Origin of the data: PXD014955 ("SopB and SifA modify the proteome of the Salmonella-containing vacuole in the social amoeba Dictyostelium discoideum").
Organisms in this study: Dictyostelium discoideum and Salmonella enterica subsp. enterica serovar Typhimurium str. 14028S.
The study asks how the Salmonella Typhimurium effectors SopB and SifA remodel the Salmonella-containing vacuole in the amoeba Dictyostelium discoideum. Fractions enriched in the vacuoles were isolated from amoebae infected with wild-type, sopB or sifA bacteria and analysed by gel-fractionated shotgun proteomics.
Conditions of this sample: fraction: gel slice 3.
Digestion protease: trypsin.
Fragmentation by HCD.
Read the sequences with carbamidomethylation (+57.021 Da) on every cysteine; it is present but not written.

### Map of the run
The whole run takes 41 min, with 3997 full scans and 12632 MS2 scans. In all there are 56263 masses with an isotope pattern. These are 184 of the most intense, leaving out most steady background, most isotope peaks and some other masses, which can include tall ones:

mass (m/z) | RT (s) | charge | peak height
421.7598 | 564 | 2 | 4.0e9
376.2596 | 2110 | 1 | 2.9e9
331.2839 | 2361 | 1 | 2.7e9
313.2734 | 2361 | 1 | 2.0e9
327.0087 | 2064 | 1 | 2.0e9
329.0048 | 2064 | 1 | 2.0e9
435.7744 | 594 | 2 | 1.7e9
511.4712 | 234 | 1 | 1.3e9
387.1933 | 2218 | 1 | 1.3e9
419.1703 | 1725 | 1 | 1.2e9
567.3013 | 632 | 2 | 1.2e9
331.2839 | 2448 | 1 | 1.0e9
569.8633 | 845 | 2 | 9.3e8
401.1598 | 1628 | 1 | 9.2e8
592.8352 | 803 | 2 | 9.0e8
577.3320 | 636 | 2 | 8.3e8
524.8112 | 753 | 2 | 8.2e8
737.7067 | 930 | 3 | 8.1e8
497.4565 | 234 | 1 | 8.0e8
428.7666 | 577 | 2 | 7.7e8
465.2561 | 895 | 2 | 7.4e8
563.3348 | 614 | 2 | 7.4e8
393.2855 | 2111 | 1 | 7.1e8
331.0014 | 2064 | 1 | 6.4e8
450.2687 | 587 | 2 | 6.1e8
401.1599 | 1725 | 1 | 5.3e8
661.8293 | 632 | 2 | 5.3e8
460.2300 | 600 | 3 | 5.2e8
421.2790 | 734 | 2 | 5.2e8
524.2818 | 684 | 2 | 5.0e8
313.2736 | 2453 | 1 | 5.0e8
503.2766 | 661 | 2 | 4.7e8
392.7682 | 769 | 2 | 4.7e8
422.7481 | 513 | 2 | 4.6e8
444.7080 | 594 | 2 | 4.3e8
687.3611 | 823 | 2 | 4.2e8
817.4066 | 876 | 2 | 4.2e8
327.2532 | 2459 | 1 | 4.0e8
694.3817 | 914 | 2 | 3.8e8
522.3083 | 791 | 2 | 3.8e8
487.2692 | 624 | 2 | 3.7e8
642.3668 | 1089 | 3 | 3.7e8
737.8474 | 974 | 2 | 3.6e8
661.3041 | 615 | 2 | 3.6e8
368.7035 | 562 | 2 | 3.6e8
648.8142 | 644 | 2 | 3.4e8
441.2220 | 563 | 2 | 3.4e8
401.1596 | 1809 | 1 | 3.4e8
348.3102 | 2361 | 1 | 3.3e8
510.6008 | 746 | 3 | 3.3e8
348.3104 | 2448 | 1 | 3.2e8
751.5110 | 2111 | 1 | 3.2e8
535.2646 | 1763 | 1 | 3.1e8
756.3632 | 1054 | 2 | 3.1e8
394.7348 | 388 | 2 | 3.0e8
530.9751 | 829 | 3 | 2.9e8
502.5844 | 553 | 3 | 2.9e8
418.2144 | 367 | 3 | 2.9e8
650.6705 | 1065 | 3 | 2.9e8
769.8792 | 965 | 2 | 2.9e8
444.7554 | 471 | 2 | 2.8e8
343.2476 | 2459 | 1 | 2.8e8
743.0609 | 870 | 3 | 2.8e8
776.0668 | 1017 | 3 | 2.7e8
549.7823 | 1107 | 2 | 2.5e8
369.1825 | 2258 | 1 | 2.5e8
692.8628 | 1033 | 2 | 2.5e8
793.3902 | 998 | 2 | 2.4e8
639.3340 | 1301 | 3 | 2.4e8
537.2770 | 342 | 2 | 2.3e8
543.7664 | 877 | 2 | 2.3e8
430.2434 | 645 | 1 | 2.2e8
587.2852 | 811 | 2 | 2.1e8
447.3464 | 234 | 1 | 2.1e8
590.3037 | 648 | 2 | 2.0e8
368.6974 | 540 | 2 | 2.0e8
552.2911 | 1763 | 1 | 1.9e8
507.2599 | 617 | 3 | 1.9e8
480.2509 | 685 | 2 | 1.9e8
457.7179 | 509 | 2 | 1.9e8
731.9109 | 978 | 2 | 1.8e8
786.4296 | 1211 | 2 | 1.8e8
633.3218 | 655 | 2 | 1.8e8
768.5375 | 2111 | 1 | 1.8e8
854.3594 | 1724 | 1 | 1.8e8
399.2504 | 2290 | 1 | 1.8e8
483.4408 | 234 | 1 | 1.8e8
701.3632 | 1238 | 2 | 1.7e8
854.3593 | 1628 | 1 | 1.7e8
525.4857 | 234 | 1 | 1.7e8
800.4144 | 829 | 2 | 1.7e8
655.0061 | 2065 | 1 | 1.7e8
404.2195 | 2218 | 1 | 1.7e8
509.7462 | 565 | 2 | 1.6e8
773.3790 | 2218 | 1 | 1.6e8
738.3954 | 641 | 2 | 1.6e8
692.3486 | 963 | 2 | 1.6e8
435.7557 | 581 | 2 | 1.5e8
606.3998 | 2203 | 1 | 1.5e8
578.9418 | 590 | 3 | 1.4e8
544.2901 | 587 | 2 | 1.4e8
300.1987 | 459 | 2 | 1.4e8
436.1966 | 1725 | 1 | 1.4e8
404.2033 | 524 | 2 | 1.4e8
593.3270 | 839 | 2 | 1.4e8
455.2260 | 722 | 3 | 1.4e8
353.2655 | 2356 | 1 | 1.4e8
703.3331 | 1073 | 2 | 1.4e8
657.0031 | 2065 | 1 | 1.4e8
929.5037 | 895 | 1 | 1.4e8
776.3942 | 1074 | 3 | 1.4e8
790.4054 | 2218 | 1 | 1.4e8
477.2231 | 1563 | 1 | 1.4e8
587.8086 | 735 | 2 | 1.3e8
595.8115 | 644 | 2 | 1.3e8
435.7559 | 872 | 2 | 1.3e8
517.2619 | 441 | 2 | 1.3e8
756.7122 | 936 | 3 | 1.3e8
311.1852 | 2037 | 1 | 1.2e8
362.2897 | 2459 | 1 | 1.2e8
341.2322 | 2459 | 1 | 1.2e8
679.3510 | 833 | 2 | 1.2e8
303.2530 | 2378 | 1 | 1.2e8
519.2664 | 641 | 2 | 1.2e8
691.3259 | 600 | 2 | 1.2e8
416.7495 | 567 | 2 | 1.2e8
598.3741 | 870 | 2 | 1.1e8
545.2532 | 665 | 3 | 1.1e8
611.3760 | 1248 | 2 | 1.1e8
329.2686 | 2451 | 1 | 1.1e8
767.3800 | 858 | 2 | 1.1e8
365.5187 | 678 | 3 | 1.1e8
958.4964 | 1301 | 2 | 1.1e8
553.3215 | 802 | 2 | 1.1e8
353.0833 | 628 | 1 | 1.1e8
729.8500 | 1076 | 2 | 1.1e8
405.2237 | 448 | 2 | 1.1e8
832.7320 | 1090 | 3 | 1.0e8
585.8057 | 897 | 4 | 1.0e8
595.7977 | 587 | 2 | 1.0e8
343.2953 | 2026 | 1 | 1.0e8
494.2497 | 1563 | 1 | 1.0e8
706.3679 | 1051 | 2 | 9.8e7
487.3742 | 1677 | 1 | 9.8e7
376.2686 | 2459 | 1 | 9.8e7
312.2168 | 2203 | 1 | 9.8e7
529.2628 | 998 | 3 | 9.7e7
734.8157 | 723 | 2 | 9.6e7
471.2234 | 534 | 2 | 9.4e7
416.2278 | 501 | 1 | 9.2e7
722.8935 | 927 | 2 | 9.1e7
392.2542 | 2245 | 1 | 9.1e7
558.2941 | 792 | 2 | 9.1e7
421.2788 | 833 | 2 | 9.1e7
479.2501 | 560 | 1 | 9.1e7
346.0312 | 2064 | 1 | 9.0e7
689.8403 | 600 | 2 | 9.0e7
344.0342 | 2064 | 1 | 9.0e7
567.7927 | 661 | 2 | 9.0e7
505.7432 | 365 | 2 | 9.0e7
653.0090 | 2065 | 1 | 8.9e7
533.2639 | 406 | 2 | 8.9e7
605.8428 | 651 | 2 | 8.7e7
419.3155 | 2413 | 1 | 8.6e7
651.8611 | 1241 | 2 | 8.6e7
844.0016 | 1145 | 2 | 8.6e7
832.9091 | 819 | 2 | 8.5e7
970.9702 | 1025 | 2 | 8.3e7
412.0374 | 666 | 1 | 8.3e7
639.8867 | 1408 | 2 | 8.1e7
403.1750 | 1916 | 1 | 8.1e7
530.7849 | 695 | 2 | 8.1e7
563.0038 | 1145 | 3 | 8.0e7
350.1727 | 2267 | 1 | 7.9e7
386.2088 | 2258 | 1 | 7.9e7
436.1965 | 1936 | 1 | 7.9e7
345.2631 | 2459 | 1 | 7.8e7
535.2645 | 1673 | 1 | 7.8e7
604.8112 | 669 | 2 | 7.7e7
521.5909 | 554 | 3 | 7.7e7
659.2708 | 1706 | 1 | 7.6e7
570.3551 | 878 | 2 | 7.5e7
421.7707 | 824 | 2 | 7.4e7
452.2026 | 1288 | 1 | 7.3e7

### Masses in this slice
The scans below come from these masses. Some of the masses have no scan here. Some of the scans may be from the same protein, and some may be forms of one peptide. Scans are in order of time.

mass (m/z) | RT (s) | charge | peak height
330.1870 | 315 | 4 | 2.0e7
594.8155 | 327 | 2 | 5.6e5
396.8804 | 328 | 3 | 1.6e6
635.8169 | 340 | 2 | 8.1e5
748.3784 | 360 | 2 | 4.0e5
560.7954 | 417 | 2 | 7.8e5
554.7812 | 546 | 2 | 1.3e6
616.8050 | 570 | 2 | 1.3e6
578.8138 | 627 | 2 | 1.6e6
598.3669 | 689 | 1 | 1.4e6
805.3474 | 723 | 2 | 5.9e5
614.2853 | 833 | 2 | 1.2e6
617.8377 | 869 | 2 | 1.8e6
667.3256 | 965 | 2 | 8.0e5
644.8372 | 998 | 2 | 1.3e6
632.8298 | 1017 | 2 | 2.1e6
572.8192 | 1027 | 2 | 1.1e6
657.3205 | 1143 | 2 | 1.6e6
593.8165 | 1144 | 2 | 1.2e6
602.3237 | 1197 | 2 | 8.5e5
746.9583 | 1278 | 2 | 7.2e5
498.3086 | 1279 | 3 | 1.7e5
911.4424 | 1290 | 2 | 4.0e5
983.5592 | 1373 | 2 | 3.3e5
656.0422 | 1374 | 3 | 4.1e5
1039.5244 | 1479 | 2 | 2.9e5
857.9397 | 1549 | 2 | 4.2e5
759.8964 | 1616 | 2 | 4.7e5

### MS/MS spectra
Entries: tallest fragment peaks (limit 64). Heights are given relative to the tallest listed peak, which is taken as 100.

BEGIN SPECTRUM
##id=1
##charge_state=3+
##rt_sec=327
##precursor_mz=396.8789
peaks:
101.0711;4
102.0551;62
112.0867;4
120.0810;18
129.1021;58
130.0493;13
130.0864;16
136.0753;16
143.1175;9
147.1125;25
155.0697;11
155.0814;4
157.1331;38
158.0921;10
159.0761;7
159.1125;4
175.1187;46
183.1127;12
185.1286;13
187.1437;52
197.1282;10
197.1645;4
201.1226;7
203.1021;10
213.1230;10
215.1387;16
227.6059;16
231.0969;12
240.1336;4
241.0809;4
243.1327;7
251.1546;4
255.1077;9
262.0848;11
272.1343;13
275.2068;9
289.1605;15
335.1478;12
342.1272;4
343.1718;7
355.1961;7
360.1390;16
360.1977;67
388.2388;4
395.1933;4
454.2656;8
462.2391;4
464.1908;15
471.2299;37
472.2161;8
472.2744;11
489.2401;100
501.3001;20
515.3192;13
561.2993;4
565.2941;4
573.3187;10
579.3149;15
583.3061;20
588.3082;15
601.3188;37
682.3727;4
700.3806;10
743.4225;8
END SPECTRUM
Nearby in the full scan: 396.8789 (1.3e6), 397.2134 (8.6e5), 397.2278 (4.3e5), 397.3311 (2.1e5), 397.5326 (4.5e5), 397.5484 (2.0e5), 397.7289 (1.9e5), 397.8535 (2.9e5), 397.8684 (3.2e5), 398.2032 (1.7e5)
Ions assigned:
175.1187 → y1 +R
289.1605 → y2 +N
360.1977 → y3 +A
489.2401 → y4 +E
588.3082 → y5 +V
472.2744 → b4
601.3188 → b5 +E
700.3806 → b6 +V
158.0921 → y1-NH3
272.1343 → y2-NH3
343.1718 → y3-NH3
471.2299 → y4-H2O
472.2161 → y4-NH3
454.2656 → b4-H2O
583.3061 → b5-H2O
682.3727 → b6-H2O
573.3187 → a5
342.1272 → internal TEE-H2O
360.1390 → internal TEE
102.0551 → imm. E
112.0867 → imm. R-NH3
Likeliest peptide: KLTEEVEANR
Confidence in the match: 0.99
Source protein: Elongation factor 1 beta central acidic region eukaryote domain-containing protein (DDB_G0270864, Q55E22)

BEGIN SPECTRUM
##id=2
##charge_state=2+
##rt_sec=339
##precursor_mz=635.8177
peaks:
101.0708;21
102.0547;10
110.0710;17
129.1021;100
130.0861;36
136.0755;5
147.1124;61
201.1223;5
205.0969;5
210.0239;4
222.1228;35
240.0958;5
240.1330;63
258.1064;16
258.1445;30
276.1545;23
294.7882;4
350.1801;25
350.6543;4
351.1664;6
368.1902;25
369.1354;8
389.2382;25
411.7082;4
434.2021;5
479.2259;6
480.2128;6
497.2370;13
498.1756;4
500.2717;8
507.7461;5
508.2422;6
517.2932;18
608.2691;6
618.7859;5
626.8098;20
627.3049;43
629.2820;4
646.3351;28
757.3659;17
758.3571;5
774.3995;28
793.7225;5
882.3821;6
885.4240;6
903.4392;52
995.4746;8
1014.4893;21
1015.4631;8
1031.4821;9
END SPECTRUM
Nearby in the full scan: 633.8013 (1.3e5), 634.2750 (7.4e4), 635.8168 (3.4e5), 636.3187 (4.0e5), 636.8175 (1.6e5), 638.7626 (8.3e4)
Ions assigned:
147.1124 → y1 +K
276.1545 → y2 +E
389.2382 → y3 +L
517.2932 → y4 +Q
646.3351 → y5 +E
774.3995 → y6 +Q
903.4392 → y7 +E
1031.4821 → y8 +Q
240.1330 → b2 +(pyro)-QK
368.1902 → b3 +Q
497.2370 → b4 +E
882.3821 → b7 +QEQ
995.4746 → b8 +L
129.1021 → y1-H2O
130.0861 → y1-NH3
258.1445 → y2-H2O
500.2717 → y4-NH3
757.3659 → y6-NH3
885.4240 → y7-H2O
507.7461 → y8-NH3 2+
222.1228 → b2-H2O
350.1801 → b3-H2O
351.1664 → b3-NH3
479.2259 → b4-H2O
480.2128 → b4-NH3
608.2691 → b5-NH3
626.8098 → p-H2O 2+
627.3049 → p-NH3 2+
240.0958 → internal QE-H2O
258.1064 → internal QE
101.0708 → imm. Q
102.0547 → imm. E
Likeliest peptide: (pyro)-QKQEQEQLEK
Confidence in the match: 0.99
Source protein: Elongation factor 1 beta central acidic region eukaryote domain-containing protein (DDB_G0270864, Q55E22)

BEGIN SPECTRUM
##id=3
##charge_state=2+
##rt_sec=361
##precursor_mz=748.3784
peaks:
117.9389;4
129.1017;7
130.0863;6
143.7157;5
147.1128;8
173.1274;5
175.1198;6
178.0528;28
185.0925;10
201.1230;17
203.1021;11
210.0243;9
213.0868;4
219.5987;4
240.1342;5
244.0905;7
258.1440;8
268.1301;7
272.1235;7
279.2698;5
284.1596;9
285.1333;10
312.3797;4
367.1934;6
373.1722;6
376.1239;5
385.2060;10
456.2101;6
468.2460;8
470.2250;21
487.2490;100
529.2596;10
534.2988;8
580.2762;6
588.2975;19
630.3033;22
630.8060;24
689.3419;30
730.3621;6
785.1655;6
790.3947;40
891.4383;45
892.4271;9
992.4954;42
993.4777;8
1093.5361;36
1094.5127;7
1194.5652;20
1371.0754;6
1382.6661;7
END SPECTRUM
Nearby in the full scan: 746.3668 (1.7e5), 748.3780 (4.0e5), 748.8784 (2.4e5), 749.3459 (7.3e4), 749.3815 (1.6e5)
Ions assigned:
147.1128 → y1 +K
487.2490 → y4 +PNE
588.2975 → y5 +T
689.3419 → y6 +T
790.3947 → y7 +T
891.4383 → y8 +T
992.4954 → y9 +T
1093.5361 → y10 +T
1194.5652 → y11 +T
1382.6661 → y13 +ST
201.1230 → b2 +LS
129.1017 → y1-H2O
130.0863 → y1-NH3
258.1440 → y2-H2O
373.1722 → y3-NH3
470.2250 → y4-NH3
284.1596 → b3-H2O
385.2060 → b4-H2O
173.1274 → a2
185.0925 → internal TT-H2O
203.1021 → internal TT
244.0905 → internal NE
Likeliest peptide: LSTTTTTTTTPNEK
Confidence in the match: 0.99
Source protein: Presporeless protein A (pslA, Q55FB8)

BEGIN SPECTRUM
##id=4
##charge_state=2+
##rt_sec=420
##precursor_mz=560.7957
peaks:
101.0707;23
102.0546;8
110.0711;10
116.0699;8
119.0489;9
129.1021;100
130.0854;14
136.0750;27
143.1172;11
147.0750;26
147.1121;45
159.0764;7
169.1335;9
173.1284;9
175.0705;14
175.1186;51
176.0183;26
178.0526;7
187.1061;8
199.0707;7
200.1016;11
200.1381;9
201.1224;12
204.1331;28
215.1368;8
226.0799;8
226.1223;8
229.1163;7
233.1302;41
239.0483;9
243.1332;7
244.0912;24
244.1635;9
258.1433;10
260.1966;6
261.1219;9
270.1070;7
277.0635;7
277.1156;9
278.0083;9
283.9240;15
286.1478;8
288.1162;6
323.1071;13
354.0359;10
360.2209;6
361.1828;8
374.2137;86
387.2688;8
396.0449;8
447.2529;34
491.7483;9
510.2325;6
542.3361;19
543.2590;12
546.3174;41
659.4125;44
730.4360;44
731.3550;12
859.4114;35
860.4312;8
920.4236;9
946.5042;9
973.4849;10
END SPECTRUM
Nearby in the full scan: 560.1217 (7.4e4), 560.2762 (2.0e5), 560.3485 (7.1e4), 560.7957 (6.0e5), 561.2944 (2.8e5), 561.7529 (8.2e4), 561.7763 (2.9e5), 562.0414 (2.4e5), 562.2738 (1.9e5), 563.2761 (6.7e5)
Ions assigned:
147.1121 → y1 +K
360.2209 → y3 +NV
447.2529 → y4 +S
546.3174 → y5 +V
659.4125 → y6 +I
730.4360 → y7 +A
946.5042 → y9 +SE
175.0705 → b2 +SS
129.1021 → y1-H2O
130.0854 → y1-NH3
244.0912 → b3-H2O
147.0750 → a2
270.1070 → internal SEA-H2O
288.1162 → internal SEA
102.0546 → imm. E
Likeliest peptide: SSSEAIVSNVK
Confidence in the match: 0.99
Source protein: Enhancer of mRNA-decapping protein 4 C-terminal domain-containing protein (DDB_G0288241, Q54J96)

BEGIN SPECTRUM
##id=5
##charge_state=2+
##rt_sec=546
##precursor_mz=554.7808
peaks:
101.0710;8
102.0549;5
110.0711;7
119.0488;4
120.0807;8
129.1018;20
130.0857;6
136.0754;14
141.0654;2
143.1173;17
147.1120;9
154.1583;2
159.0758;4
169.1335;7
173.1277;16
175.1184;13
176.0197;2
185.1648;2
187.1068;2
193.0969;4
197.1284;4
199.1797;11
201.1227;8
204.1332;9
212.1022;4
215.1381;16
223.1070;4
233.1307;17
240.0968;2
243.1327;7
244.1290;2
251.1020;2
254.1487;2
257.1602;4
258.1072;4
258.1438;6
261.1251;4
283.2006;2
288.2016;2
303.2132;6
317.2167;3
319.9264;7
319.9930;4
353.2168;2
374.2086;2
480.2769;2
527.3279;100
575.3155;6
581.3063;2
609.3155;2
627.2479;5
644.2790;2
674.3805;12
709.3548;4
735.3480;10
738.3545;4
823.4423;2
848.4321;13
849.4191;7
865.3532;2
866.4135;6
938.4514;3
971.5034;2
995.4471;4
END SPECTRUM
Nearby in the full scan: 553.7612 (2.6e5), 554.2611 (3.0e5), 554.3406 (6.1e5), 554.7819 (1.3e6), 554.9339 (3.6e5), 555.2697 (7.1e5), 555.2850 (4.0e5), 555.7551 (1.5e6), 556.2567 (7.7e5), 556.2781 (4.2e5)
Ions assigned:
147.1120 → y1 +K
735.3480 → y7
848.4321 → y8 +I
261.1251 → b2 +M(ox)I
374.2086 → b3 +I
129.1018 → y1-H2O
130.0857 → y1-NH3
244.1290 → y2-H2O
197.1284 → b2-CH4SO
233.1307 → a2
102.0549 → imm. E
Likeliest peptide: M(ox)IISEGSIDK
Confidence in the match: 0.90
Source protein: Ras guanine nucleotide exchange factor glfB (gflB, Q54L90)

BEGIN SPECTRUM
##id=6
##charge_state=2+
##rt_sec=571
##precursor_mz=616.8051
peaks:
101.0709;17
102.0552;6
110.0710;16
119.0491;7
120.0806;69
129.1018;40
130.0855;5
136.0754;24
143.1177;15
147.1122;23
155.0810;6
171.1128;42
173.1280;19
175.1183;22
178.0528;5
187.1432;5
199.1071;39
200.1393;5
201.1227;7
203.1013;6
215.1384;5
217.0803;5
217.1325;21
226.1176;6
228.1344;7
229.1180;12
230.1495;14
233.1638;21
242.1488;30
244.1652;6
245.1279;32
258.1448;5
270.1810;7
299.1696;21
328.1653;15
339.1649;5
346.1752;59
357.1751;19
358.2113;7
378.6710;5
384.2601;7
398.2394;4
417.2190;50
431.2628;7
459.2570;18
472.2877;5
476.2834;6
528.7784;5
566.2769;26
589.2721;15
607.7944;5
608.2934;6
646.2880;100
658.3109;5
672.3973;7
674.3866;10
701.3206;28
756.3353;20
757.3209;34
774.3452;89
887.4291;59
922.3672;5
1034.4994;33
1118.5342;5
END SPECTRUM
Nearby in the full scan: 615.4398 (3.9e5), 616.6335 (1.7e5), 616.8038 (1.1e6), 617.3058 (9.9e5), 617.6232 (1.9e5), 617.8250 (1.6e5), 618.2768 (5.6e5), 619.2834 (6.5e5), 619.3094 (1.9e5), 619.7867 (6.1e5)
Ions assigned:
175.1183 → y1 +R
417.2190 → y4 +AGN
589.2721 → y6 +GD
646.2880 → y7 +G
774.3452 → y8 +Q
1034.4994 → y10 +FL
566.2769 → y11 2+ +P
199.1071 → b2 +TP
346.1752 → b3 +F
459.2570 → b4 +L
887.4291 → b9
756.3353 → y8-H2O
757.3209 → y8-NH3
378.6710 → y8-H2O 2+
328.1653 → b3-H2O
171.1128 → a2
431.2628 → a4
607.7944 → p-H2O 2+
608.2934 → p-NH3 2+
217.1325 → internal PF-CO
242.1488 → internal LQ
245.1279 → internal PF
299.1696 → internal LQG
358.2113 → internal PFL
101.0709 → imm. Q
120.0806 → imm. F
Likeliest peptide: TPFLQGGDAGNR
Confidence in the match: 0.99
Source protein: Large ribosomal subunit protein uL30 (rpl7, P11874)

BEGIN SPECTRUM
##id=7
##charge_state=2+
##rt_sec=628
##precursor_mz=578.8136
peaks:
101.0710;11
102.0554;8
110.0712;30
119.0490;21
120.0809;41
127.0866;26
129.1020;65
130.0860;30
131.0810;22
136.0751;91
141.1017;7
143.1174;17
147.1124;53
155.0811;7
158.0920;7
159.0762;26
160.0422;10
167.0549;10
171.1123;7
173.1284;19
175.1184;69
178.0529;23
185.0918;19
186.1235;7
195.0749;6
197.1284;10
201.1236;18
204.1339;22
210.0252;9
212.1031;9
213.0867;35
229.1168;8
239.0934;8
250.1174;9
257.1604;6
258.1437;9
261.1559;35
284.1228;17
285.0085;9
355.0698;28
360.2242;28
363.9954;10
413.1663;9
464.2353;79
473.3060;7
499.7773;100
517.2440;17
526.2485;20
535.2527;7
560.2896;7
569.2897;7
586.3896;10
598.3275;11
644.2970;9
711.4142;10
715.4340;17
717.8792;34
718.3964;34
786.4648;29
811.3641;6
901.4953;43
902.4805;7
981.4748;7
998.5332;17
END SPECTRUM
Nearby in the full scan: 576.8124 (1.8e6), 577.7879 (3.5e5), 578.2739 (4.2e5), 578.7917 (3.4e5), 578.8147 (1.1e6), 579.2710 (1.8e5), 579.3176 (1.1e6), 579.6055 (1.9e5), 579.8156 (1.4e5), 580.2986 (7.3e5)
Ions assigned:
147.1124 → y1 +K
204.1339 → y2 +G
261.1559 → y3 +G
360.2242 → y4 +V
473.3060 → y5 +I
586.3896 → y6 +I
715.4340 → y7 +E
786.4648 → y8 +A
901.4953 → y9 +D
499.7773 → y10 2+ +P
159.0762 → b2 +AS
129.1020 → y1-H2O
130.0860 → y1-NH3
186.1235 → y2-H2O
131.0810 → a2
284.1228 → internal PDA
413.1663 → internal PDAE
526.2485 → internal PDAEI
102.0554 → imm. E
Likeliest peptide: ASPDAEIIVGGK
Confidence in the match: 0.99
Source protein: Delta-1-pyrroline-5-carboxylate dehydrogenase, mitochondrial (DDB_G0283293, Q54RA2)

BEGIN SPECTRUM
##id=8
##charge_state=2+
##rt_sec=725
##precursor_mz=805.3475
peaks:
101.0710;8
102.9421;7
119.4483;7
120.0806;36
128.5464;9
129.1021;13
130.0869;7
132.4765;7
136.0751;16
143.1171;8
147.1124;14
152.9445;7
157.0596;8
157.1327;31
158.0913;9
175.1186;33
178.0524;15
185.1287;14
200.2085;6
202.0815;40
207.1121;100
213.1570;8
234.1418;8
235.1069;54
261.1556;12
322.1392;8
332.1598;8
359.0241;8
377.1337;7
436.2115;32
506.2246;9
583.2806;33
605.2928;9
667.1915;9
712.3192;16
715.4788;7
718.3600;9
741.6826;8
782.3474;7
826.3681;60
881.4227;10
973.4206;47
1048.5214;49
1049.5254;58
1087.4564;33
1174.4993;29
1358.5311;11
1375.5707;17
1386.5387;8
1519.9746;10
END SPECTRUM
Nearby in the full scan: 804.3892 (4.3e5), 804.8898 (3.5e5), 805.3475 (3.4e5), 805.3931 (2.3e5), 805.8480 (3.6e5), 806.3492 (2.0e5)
Ions assigned:
175.1186 → y1 +R
436.2115 → y4 +SSS
583.2806 → y5 +F
712.3192 → y6 +E
826.3681 → y7 +N
973.4206 → y8 +F
1375.5707 → y12
235.1069 → b2 +SF
322.1392 → b3 +S
1174.4993 → b10
158.0913 → y1-NH3
332.1598 → y3-NH3
207.1121 → a2
202.0815 → internal SN
120.0806 → imm. F
Likeliest peptide: SFSNSNFNEFSSSR
Confidence in the match: 0.99
Source protein: Presporeless protein A (pslA, Q55FB8)

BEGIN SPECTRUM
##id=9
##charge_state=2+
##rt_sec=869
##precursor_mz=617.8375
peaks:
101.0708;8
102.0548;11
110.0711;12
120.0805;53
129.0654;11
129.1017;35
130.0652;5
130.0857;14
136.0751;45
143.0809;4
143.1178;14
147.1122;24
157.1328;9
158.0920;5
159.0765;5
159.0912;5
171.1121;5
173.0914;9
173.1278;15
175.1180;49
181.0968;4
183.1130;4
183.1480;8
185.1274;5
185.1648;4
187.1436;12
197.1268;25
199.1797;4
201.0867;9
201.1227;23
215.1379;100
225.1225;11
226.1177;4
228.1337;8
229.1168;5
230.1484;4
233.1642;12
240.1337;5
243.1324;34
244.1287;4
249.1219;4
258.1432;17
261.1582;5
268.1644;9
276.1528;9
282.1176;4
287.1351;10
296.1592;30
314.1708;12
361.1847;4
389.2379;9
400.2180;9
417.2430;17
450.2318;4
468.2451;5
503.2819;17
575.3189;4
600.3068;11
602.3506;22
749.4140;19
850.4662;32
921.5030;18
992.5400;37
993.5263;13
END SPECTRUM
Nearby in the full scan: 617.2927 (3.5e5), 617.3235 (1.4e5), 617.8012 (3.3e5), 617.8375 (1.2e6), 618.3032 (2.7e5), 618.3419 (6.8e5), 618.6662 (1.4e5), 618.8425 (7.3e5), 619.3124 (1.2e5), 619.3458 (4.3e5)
Ions assigned:
147.1122 → y1 +K
276.1528 → y2 +E
389.2379 → y3 +L
503.2819 → y4 +N
602.3506 → y5 +V
749.4140 → y6 +F
850.4662 → y7 +T
921.5030 → y8 +A
992.5400 → y9 +A
243.1324 → b2 +EI
314.1708 → b3 +A
129.1017 → y1-H2O
130.0857 → y1-NH3
258.1432 → y2-H2O
225.1225 → b2-H2O
296.1592 → b3-H2O
468.2451 → b5-H2O
102.0548 → a1
215.1379 → a2
143.0809 → internal AA
157.1328 → internal IA-CO
173.0914 → internal AT
185.1274 → internal IA
226.1177 → internal AAT-H2O
228.1337 → internal NL
244.1287 → internal AAT
249.1219 → internal TF
361.1847 → internal FVN
120.0805 → imm. F
Likeliest peptide: EIAATFVNLEK
Confidence in the match: 0.99
Source protein: Enhancer of mRNA-decapping protein 4 C-terminal domain-containing protein (DDB_G0288241, Q54J96)

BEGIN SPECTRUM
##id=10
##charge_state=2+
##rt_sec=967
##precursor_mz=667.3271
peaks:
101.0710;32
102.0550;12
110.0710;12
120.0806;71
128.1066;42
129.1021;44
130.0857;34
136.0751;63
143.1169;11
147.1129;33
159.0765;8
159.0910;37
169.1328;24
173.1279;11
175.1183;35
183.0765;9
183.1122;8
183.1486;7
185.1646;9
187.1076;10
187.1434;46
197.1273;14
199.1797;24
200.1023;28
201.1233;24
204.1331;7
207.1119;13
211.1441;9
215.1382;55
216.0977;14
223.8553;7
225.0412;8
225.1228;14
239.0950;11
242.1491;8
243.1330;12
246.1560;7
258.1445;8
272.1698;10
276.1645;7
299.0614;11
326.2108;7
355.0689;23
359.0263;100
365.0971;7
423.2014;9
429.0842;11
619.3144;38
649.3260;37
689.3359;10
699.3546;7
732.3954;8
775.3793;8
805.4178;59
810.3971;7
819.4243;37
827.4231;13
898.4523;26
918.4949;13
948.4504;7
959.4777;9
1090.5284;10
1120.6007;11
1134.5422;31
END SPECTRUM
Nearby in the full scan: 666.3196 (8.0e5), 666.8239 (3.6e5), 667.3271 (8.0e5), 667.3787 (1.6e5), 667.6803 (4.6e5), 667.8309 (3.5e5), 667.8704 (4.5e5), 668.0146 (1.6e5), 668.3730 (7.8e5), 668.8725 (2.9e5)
Ions assigned:
175.1183 → y1 +R
246.1560 → y2 +A
619.3144 → y5 +PFE
732.3954 → y6 +L
819.4243 → y7 +S
1134.5422 → y9 +WE
200.1023 → b2 +AQ
959.4777 → b8
183.0765 → b2-NH3
101.0710 → imm. Q
102.0550 → imm. E
120.0806 → imm. F
159.0910 → imm. W
Likeliest peptide: AQWESLPFEAR
Confidence in the match: 0.98
Source protein: Delta-1-pyrroline-5-carboxylate dehydrogenase, mitochondrial (DDB_G0283293, Q54RA2)

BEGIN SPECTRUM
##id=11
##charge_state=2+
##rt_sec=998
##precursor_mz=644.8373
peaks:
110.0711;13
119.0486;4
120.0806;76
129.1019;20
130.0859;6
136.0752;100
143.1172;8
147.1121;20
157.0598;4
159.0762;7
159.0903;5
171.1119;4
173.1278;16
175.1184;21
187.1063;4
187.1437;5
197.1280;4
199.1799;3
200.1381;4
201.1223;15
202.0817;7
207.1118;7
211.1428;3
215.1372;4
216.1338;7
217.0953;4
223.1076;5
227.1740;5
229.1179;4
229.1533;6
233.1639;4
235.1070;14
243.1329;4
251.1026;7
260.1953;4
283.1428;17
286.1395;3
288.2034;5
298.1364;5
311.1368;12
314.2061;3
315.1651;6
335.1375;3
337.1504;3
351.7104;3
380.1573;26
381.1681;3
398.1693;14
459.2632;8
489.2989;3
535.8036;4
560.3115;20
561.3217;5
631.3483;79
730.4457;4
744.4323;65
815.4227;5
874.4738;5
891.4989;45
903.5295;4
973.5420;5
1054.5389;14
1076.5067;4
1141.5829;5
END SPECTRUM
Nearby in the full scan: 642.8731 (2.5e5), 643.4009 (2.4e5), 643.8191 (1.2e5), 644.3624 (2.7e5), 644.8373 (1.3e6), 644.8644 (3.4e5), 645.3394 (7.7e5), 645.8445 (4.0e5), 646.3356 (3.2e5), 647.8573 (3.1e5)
Ions assigned:
175.1184 → y1 +R
288.2034 → y2 +L
459.2632 → y4 +GN
560.3115 → y5 +T
631.3483 → y6 +A
744.4323 → y7 +L
891.4989 → y8 +F
1141.5829 → y10 +SY
235.1070 → b2 +FS
398.1693 → b3 +Y
874.4738 → y8-NH3
217.0953 → b2-H2O
380.1573 → b3-H2O
207.1118 → a2
159.0762 → internal TG
223.1076 → internal SY-CO
251.1026 → internal SY
283.1428 → internal YF-CO
311.1368 → internal YF
120.0806 → imm. F
136.0752 → imm. Y
Likeliest peptide: FSYFLATGNLR
Confidence in the match: 0.99
Source protein: DNA-directed RNA polymerase I subunit rpa2 (polr1b, Q54BM1)

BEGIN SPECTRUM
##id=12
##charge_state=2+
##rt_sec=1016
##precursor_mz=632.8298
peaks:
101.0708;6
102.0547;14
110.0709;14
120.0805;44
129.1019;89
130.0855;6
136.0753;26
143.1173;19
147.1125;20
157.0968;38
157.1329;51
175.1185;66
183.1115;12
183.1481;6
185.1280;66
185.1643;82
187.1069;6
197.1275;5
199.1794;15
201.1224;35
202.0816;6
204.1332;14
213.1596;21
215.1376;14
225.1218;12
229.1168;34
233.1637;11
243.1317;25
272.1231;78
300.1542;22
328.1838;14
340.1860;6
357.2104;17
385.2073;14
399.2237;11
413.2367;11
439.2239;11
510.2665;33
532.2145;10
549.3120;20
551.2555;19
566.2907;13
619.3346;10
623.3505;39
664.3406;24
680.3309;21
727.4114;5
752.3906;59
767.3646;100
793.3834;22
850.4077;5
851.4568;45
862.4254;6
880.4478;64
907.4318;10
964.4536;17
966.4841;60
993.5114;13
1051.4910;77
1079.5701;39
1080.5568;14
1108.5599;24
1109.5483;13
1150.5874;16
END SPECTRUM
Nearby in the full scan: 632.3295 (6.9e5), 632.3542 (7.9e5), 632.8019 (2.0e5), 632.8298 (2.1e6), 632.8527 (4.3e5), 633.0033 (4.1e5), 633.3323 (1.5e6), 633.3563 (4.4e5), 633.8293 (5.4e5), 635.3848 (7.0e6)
Ions assigned:
175.1185 → y1 +R
566.2907 → y4 +YID
680.3309 → y5 +N
767.3646 → y6 +S
880.4478 → y7 +L
1108.5599 → y9 +DL
157.0968 → b2 +GV
272.1231 → b3 +D
385.2073 → b4 +L
862.4254 → b8
129.1019 → a2
357.2104 → a4
328.1838 → internal VDL
136.0753 → imm. Y
Likeliest peptide: GVDLLSNYIDR
Confidence in the match: 0.99
Source protein: GATOR2 complex protein MIOS (mios, Q551B5)

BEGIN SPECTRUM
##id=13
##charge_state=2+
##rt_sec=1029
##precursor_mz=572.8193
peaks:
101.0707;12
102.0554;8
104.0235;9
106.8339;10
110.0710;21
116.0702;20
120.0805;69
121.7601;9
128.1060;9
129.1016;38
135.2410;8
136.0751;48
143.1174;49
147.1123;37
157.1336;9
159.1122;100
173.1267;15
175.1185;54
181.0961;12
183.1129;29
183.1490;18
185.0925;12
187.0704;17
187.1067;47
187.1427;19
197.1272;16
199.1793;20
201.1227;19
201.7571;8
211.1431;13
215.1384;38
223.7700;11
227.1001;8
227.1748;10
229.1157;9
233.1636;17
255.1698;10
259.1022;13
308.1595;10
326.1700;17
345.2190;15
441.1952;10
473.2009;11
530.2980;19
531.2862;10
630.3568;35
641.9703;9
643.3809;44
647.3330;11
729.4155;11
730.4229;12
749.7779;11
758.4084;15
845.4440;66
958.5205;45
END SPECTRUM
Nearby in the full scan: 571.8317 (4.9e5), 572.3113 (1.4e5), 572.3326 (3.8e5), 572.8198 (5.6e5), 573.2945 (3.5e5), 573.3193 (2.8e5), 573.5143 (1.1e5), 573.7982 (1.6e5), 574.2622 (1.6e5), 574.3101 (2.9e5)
Ions assigned:
175.1185 → y1 +R
530.2980 → y4 +LQN
643.3809 → y5 +L
758.4084 → y6 +D
845.4440 → y7 +S
958.5205 → y8 +I
187.1067 → b2 +SV
159.1122 → a2
101.0707 → imm. Q
Likeliest peptide: SVISDLLQNR
Confidence in the match: 0.95
Source protein: DNA polymerase delta catalytic subunit (pold1, Q54N97)

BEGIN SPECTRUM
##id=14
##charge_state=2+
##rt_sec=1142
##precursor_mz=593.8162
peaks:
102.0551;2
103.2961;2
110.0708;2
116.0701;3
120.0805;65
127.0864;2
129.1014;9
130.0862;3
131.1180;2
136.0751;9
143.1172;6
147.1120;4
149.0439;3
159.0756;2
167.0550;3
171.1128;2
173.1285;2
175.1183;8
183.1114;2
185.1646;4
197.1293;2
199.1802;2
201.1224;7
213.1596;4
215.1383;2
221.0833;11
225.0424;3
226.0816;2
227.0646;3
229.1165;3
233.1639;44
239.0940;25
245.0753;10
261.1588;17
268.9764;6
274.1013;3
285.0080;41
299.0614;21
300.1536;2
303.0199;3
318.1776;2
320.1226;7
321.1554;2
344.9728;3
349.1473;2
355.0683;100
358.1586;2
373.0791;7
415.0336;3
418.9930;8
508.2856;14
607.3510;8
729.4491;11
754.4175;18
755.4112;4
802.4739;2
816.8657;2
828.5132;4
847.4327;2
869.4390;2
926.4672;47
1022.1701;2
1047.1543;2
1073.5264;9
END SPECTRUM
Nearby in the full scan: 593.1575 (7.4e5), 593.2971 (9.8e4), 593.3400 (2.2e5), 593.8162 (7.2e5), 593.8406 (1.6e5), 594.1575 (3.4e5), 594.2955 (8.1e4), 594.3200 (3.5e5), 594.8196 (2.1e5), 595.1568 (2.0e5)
Ions assigned:
175.1183 → y1 +R
508.2856 → y4 +GLY
607.3510 → y5 +V
754.4175 → y6 +F
869.4390 → y7 +D
926.4672 → y8 +G
1073.5264 → y9 +F
261.1588 → b2 +LF
318.1776 → b3 +G
321.1554 → y2-NH3
233.1639 → a2
143.1172 → internal GL-CO
171.1128 → internal GL
320.1226 → internal FGD
120.0805 → imm. F
136.0751 → imm. Y
Likeliest peptide: LFGDFVGLYR
Confidence in the match: 0.99
Source protein: EGF-like domain-containing protein (DDB_G0288869, Q54ID8)

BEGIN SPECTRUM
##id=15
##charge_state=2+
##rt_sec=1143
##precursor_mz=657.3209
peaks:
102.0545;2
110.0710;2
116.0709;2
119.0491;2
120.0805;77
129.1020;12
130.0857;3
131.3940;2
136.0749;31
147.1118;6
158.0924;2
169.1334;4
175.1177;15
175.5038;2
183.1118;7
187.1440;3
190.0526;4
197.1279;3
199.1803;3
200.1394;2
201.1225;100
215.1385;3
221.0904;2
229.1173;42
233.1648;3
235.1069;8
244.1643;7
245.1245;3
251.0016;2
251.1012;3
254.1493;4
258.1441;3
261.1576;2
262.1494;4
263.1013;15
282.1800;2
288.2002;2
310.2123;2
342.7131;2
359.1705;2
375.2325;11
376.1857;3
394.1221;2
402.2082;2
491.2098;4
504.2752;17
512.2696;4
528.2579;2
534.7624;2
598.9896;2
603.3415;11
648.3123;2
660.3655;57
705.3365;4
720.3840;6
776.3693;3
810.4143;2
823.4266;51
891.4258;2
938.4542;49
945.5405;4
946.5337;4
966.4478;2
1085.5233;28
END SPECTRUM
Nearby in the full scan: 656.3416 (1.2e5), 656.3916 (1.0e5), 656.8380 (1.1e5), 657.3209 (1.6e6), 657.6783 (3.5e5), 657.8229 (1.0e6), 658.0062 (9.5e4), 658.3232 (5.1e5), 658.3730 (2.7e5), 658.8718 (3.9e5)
Ions assigned:
175.1177 → y1 +R
262.1494 → y2 +S
375.2325 → y3 +L
504.2752 → y4 +E
603.3415 → y5 +V
660.3655 → y6 +G
823.4266 → y7 +Y
938.4542 → y8 +D
1085.5233 → y9 +F
229.1173 → b2 +DL
376.1857 → b3 +F
491.2098 → b4 +D
158.0924 → y1-NH3
245.1245 → y2-NH3
201.1225 → a2
648.3123 → p-H2O 2+
221.0904 → internal YG
233.1648 → internal LF-CO
235.1069 → internal FD-CO
261.1576 → internal LF
263.1013 → internal FD
102.0545 → imm. E
120.0805 → imm. F
136.0749 → imm. Y
Likeliest peptide: DLFDYGVELSR
Confidence in the match: 0.99
Source protein: Vacuolin-A (vacA, O15706)

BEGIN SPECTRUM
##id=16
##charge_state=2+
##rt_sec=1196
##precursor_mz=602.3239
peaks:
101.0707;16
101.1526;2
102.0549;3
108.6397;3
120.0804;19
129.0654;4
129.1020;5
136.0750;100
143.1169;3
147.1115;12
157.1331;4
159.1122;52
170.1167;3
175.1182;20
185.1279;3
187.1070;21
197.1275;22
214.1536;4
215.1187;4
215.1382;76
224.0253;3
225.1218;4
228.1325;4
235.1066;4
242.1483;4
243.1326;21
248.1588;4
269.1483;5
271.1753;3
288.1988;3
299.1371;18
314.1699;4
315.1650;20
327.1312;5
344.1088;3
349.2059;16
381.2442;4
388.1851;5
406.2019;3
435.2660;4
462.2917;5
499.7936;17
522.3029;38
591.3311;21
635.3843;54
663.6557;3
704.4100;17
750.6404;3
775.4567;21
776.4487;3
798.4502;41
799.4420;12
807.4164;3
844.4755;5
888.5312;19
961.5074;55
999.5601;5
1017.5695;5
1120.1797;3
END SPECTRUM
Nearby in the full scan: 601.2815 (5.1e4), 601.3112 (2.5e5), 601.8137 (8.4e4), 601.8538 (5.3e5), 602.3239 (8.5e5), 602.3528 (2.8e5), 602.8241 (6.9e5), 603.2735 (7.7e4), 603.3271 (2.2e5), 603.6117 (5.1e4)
Ions assigned:
175.1182 → y1 +R
288.1988 → y2 +L
435.2660 → y3 +F
522.3029 → y4 +S
635.3843 → y5 +L
798.4502 → y6 +Y
961.5074 → y7 +Y
243.1326 → b2 +EI
406.2019 → b3 +Y
271.1753 → y2-NH3
225.1218 → b2-H2O
388.1851 → b3-H2O
102.0549 → a1
215.1382 → a2
235.1066 → internal SF
299.1371 → internal YY-CO
327.1312 → internal YY
120.0804 → imm. F
136.0750 → imm. Y
Likeliest peptide: EIYYLSFLR
Confidence in the match: 0.99
Source protein: Presporeless protein A (pslA, Q55FB8)
Probable co-eluting peptide: SVQLAIEITTK, charge 2, m/z 601.85; its peaks: y1 147.1115, b2 187.1070, y2 248.1588, b3 315.1650, y3 349.2059, y4 462.2917, y5 591.3311, y7 775.4567, y8 888.5312

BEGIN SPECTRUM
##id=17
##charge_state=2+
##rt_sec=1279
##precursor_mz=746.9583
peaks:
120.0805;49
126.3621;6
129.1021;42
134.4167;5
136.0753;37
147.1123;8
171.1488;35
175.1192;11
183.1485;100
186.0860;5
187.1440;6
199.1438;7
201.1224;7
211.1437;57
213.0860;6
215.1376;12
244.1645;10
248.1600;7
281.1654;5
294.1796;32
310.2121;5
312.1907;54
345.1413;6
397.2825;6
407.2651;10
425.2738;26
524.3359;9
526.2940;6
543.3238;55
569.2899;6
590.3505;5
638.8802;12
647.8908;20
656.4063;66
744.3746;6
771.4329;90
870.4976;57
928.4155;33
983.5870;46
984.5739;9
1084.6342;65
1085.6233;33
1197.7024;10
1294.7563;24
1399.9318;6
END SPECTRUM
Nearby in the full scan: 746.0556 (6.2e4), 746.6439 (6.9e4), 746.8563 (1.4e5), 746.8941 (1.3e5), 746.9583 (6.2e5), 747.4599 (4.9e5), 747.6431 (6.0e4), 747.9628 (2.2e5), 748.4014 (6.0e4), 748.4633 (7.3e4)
Ions assigned:
175.1192 → y1 +R
543.3238 → y5
656.4063 → y6 +L
771.4329 → y7 +D
870.4976 → y8 +V
983.5870 → y9 +L
1084.6342 → y10 +T
1197.7024 → y11 +L
1294.7563 → y12 +P
647.8908 → y12 2+
199.1438 → b2 +VV
526.2940 → y5-NH3
590.3505 → y11-H2O 2+
638.8802 → y12-H2O 2+
171.1488 → a2
183.1485 → internal PL-CO
187.1440 → internal LT-CO
211.1437 → internal PL
215.1376 → internal LT
294.1796 → internal PLT-H2O
310.2121 → internal VPL
312.1907 → internal PLT
425.2738 → internal PLTL
Likeliest peptide: VVPLTLVDLPGLTR
Confidence in the match: 0.99
Source protein: Dynamin-B (dymB, Q9U1M9)

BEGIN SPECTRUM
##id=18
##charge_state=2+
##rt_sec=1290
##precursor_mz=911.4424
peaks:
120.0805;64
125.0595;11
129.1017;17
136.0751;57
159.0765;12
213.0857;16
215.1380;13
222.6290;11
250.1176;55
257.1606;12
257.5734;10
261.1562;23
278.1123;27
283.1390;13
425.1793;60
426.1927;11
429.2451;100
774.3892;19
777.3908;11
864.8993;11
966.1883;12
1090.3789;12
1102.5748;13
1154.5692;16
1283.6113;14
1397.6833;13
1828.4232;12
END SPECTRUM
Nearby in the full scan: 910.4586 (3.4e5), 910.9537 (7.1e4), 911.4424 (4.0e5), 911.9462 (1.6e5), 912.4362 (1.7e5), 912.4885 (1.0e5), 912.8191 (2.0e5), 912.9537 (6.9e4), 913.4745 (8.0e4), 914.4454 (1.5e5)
Ions assigned:
261.1562 → y2 +NK
429.2451 → y4 +PA
777.3908 → y7 +NSF
1154.5692 → y10 +TLY
1283.6113 → y11 +E
278.1123 → b2 +NY
425.1793 → b3 +F
129.1017 → y1-H2O
250.1176 → a2
215.1380 → internal TL
283.1390 → internal PAN
120.0805 → imm. F
136.0751 → imm. Y
Likeliest peptide: NYFLETLYNSFPANK isolated at M+1
Confidence in the match: 0.90
Source protein: Presporeless protein A (pslA, Q55FB8)

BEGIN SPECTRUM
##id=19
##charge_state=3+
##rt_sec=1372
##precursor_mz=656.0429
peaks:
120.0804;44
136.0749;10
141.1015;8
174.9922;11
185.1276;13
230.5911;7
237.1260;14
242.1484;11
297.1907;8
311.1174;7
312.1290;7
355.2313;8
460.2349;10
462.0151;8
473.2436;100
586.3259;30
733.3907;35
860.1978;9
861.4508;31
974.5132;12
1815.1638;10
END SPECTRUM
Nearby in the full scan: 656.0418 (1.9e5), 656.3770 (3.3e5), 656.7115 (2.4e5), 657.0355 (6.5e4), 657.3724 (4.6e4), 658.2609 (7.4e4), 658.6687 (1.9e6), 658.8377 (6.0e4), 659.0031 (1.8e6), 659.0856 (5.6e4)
Ions assigned:
473.2436 → y5
237.1260 → y5 2+
586.3259 → y6 +L
733.3907 → y7 +F
861.4508 → y8 +Q
185.1276 → b2 +AL
242.1484 → internal IQ
120.0804 → imm. F
Likeliest peptide: ALLEAGLPAGVIQFLPGSGR
Confidence in the match: 0.90
Source protein: Delta-1-pyrroline-5-carboxylate dehydrogenase, mitochondrial (DDB_G0283293, Q54RA2)

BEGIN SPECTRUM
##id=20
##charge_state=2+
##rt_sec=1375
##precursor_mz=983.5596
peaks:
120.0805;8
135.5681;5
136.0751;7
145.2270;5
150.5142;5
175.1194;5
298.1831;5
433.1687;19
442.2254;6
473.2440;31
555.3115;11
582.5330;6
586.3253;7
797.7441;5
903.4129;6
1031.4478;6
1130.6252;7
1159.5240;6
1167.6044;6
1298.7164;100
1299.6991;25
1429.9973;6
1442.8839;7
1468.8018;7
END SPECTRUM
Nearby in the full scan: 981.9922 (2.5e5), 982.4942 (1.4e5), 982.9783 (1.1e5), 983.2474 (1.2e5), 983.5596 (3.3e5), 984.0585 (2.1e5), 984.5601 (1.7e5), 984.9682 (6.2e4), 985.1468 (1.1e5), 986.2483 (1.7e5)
Ions assigned:
175.1194 → y1 +R
473.2440 → y5
586.3253 → y6 +L
1130.6252 → y11
1298.7164 → y13 +PA
555.3115 → b6
120.0805 → imm. F
Likeliest peptide: ALLEAGLPAGVIQFLPGSGR
Confidence in the match: 0.90
Source protein: Delta-1-pyrroline-5-carboxylate dehydrogenase, mitochondrial (DDB_G0283293, Q54RA2)

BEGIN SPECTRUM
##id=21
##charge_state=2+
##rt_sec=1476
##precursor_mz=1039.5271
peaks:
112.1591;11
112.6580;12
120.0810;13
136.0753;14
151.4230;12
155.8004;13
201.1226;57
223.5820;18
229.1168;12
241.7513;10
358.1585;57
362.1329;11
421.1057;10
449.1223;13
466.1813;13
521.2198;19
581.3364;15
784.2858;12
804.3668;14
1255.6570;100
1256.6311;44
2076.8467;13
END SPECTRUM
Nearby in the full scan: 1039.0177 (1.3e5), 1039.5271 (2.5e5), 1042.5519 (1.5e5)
Ions assigned:
1255.6570 → y11
229.1168 → b2 +DI
358.1585 → b3 +E
521.2198 → b4 +Y
804.3668 → b7-H2O
201.1226 → a2
120.0810 → imm. F
136.0753 → imm. Y
Likeliest peptide: DIEYSTLPSTIEFLTGYK isolated at M+1
Confidence in the match: 0.90
Source protein: Presporeless protein A (pslA, Q55FB8)

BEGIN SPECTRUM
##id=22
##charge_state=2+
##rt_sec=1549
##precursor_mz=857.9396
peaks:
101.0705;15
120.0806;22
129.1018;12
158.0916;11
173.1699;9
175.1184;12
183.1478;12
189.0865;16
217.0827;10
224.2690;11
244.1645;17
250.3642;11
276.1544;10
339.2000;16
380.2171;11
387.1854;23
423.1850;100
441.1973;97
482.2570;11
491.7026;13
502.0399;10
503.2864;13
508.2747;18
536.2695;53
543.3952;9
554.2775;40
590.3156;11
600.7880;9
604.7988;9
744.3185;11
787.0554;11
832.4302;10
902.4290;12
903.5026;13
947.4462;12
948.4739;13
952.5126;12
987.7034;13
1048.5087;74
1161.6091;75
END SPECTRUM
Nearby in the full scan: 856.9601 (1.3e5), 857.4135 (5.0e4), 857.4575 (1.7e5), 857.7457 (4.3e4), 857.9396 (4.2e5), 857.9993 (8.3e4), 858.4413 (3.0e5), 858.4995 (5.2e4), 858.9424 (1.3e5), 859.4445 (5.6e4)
Ions assigned:
276.1544 → y2 +EK
503.2864 → y4 +NI
590.3156 → y5 +S
832.4302 → y7 +EL
1048.5087 → y9 +TD
1161.6091 → y10 +L
441.1973 → b4
554.2775 → b5 +I
129.1018 → y1-H2O
423.1850 → b4-H2O
536.2695 → b5-H2O
189.0865 → internal DT-CO
217.0827 → internal DT
101.0705 → imm. Q
Likeliest peptide: (pyro)-QLDTILTDELSNIEK
Confidence in the match: 0.99
Source protein: Rho GTPase-activating protein gacI (gacI, Q553X3)

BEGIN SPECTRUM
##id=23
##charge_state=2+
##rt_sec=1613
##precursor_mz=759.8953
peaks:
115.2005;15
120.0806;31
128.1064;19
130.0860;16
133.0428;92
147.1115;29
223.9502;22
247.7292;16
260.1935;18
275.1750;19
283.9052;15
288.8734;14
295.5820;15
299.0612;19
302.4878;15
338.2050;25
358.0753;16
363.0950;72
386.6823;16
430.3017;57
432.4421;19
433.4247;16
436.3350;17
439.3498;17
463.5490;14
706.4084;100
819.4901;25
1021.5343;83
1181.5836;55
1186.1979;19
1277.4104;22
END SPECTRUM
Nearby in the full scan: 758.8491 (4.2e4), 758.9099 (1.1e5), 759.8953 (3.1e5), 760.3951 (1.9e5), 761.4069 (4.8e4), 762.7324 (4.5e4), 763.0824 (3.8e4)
Ions assigned:
147.1115 → y1 +K
260.1935 → y2 +L
430.3017 → y4 +GL
706.4084 → y6 +FE
819.4901 → y7 +I
1181.5836 → y10 +CSD
338.2050 → b3 +(pyro)-QLI
130.0860 → y1-NH3
363.0950 → internal CSD
120.0806 → imm. F
133.0428 → imm. C(cam)
Likeliest peptide: (pyro)-QLICSDIFEGLLK
Confidence in the match: 0.99
Source protein: Enhancer of mRNA-decapping protein 4 C-terminal domain-containing protein (DDB_G0288241, Q54J96)

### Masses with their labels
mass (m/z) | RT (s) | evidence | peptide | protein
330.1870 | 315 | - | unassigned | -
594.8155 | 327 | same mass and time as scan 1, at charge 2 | KLTEEVEANR | Elongation factor 1 beta central acidic region eukaryote domain-containing protein (Q55E22)
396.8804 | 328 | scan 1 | KLTEEVEANR | Elongation factor 1 beta central acidic region eukaryote domain-containing protein (Q55E22)
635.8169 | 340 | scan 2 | (pyro)-QKQEQEQLEK | Elongation factor 1 beta central acidic region eukaryote domain-containing protein (Q55E22)
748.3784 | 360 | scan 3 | LSTTTTTTTTPNEK | pslA
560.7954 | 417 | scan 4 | SSSEAIVSNVK | Enhancer of mRNA-decapping protein 4 C-terminal domain-containing protein (Q54J96)
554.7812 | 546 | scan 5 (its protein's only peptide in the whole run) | M(ox)IISEGSIDK | gflB (rests on one peptide)
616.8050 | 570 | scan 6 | TPFLQGGDAGNR | rpl7
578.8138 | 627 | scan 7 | ASPDAEIIVGGK | DDB_G0283293
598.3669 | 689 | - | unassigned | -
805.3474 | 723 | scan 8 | SFSNSNFNEFSSSR | pslA
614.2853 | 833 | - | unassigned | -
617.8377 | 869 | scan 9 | EIAATFVNLEK | Enhancer of mRNA-decapping protein 4 C-terminal domain-containing protein (Q54J96)
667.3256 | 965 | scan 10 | AQWESLPFEAR | DDB_G0283293
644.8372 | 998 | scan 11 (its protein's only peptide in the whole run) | FSYFLATGNLR | polr1b (rests on one peptide)
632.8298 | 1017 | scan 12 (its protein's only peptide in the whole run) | GVDLLSNYIDR | mios (rests on one peptide)
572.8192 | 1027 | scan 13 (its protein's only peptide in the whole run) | SVISDLLQNR | pold1 (rests on one peptide)
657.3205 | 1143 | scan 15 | DLFDYGVELSR | vacA
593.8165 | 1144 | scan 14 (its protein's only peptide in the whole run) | LFGDFVGLYR | EGF-like domain-containing protein (Q54ID8) (rests on one peptide)
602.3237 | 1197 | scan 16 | EIYYLSFLR | pslA
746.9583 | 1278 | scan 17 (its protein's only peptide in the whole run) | VVPLTLVDLPGLTR | dymB (rests on one peptide)
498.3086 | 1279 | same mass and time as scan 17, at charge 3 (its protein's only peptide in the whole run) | VVPLTLVDLPGLTR | dymB (rests on one peptide)
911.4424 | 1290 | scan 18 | NYFLETLYNSFPANK isolated at M+1 | pslA
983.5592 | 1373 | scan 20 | ALLEAGLPAGVIQFLPGSGR | DDB_G0283293
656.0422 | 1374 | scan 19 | ALLEAGLPAGVIQFLPGSGR | DDB_G0283293
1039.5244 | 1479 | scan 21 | DIEYSTLPSTIEFLTGYK isolated at M+1 | pslA
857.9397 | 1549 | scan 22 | (pyro)-QLDTILTDELSNIEK | gacI
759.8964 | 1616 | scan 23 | (pyro)-QLICSDIFEGLLK | Enhancer of mRNA-decapping protein 4 C-terminal domain-containing protein (Q54J96)

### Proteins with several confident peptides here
- Scans 1 and 2: 2 peptides of Elongation factor 1 beta central acidic region eukaryote domain-containing protein (DDB_G0270864, Q55E22). These scans cover residues 364-373 and 464-473 of its 963 residues.
- Scans 3, 8, 16, 18 and 21: 5 peptides of Presporeless protein A (pslA, Q55FB8). These scans cover residues 220-233, 282-296, 515-523, 901-914 and 1089-1106 of its 1272 residues.
- Scans 4, 9 and 23: 3 peptides of Enhancer of mRNA-decapping protein 4 C-terminal domain-containing protein (DDB_G0288241, Q54J96). These scans cover residues 1081-1091 and 1122-1145 of its 1476 residues.
- Scans 7, 10, 19 and 20: 3 peptides of Delta-1-pyrroline-5-carboxylate dehydrogenase, mitochondrial (DDB_G0283293, Q54RA2). These scans cover residues 103-113, 238-257 and 400-411 of its 558 residues.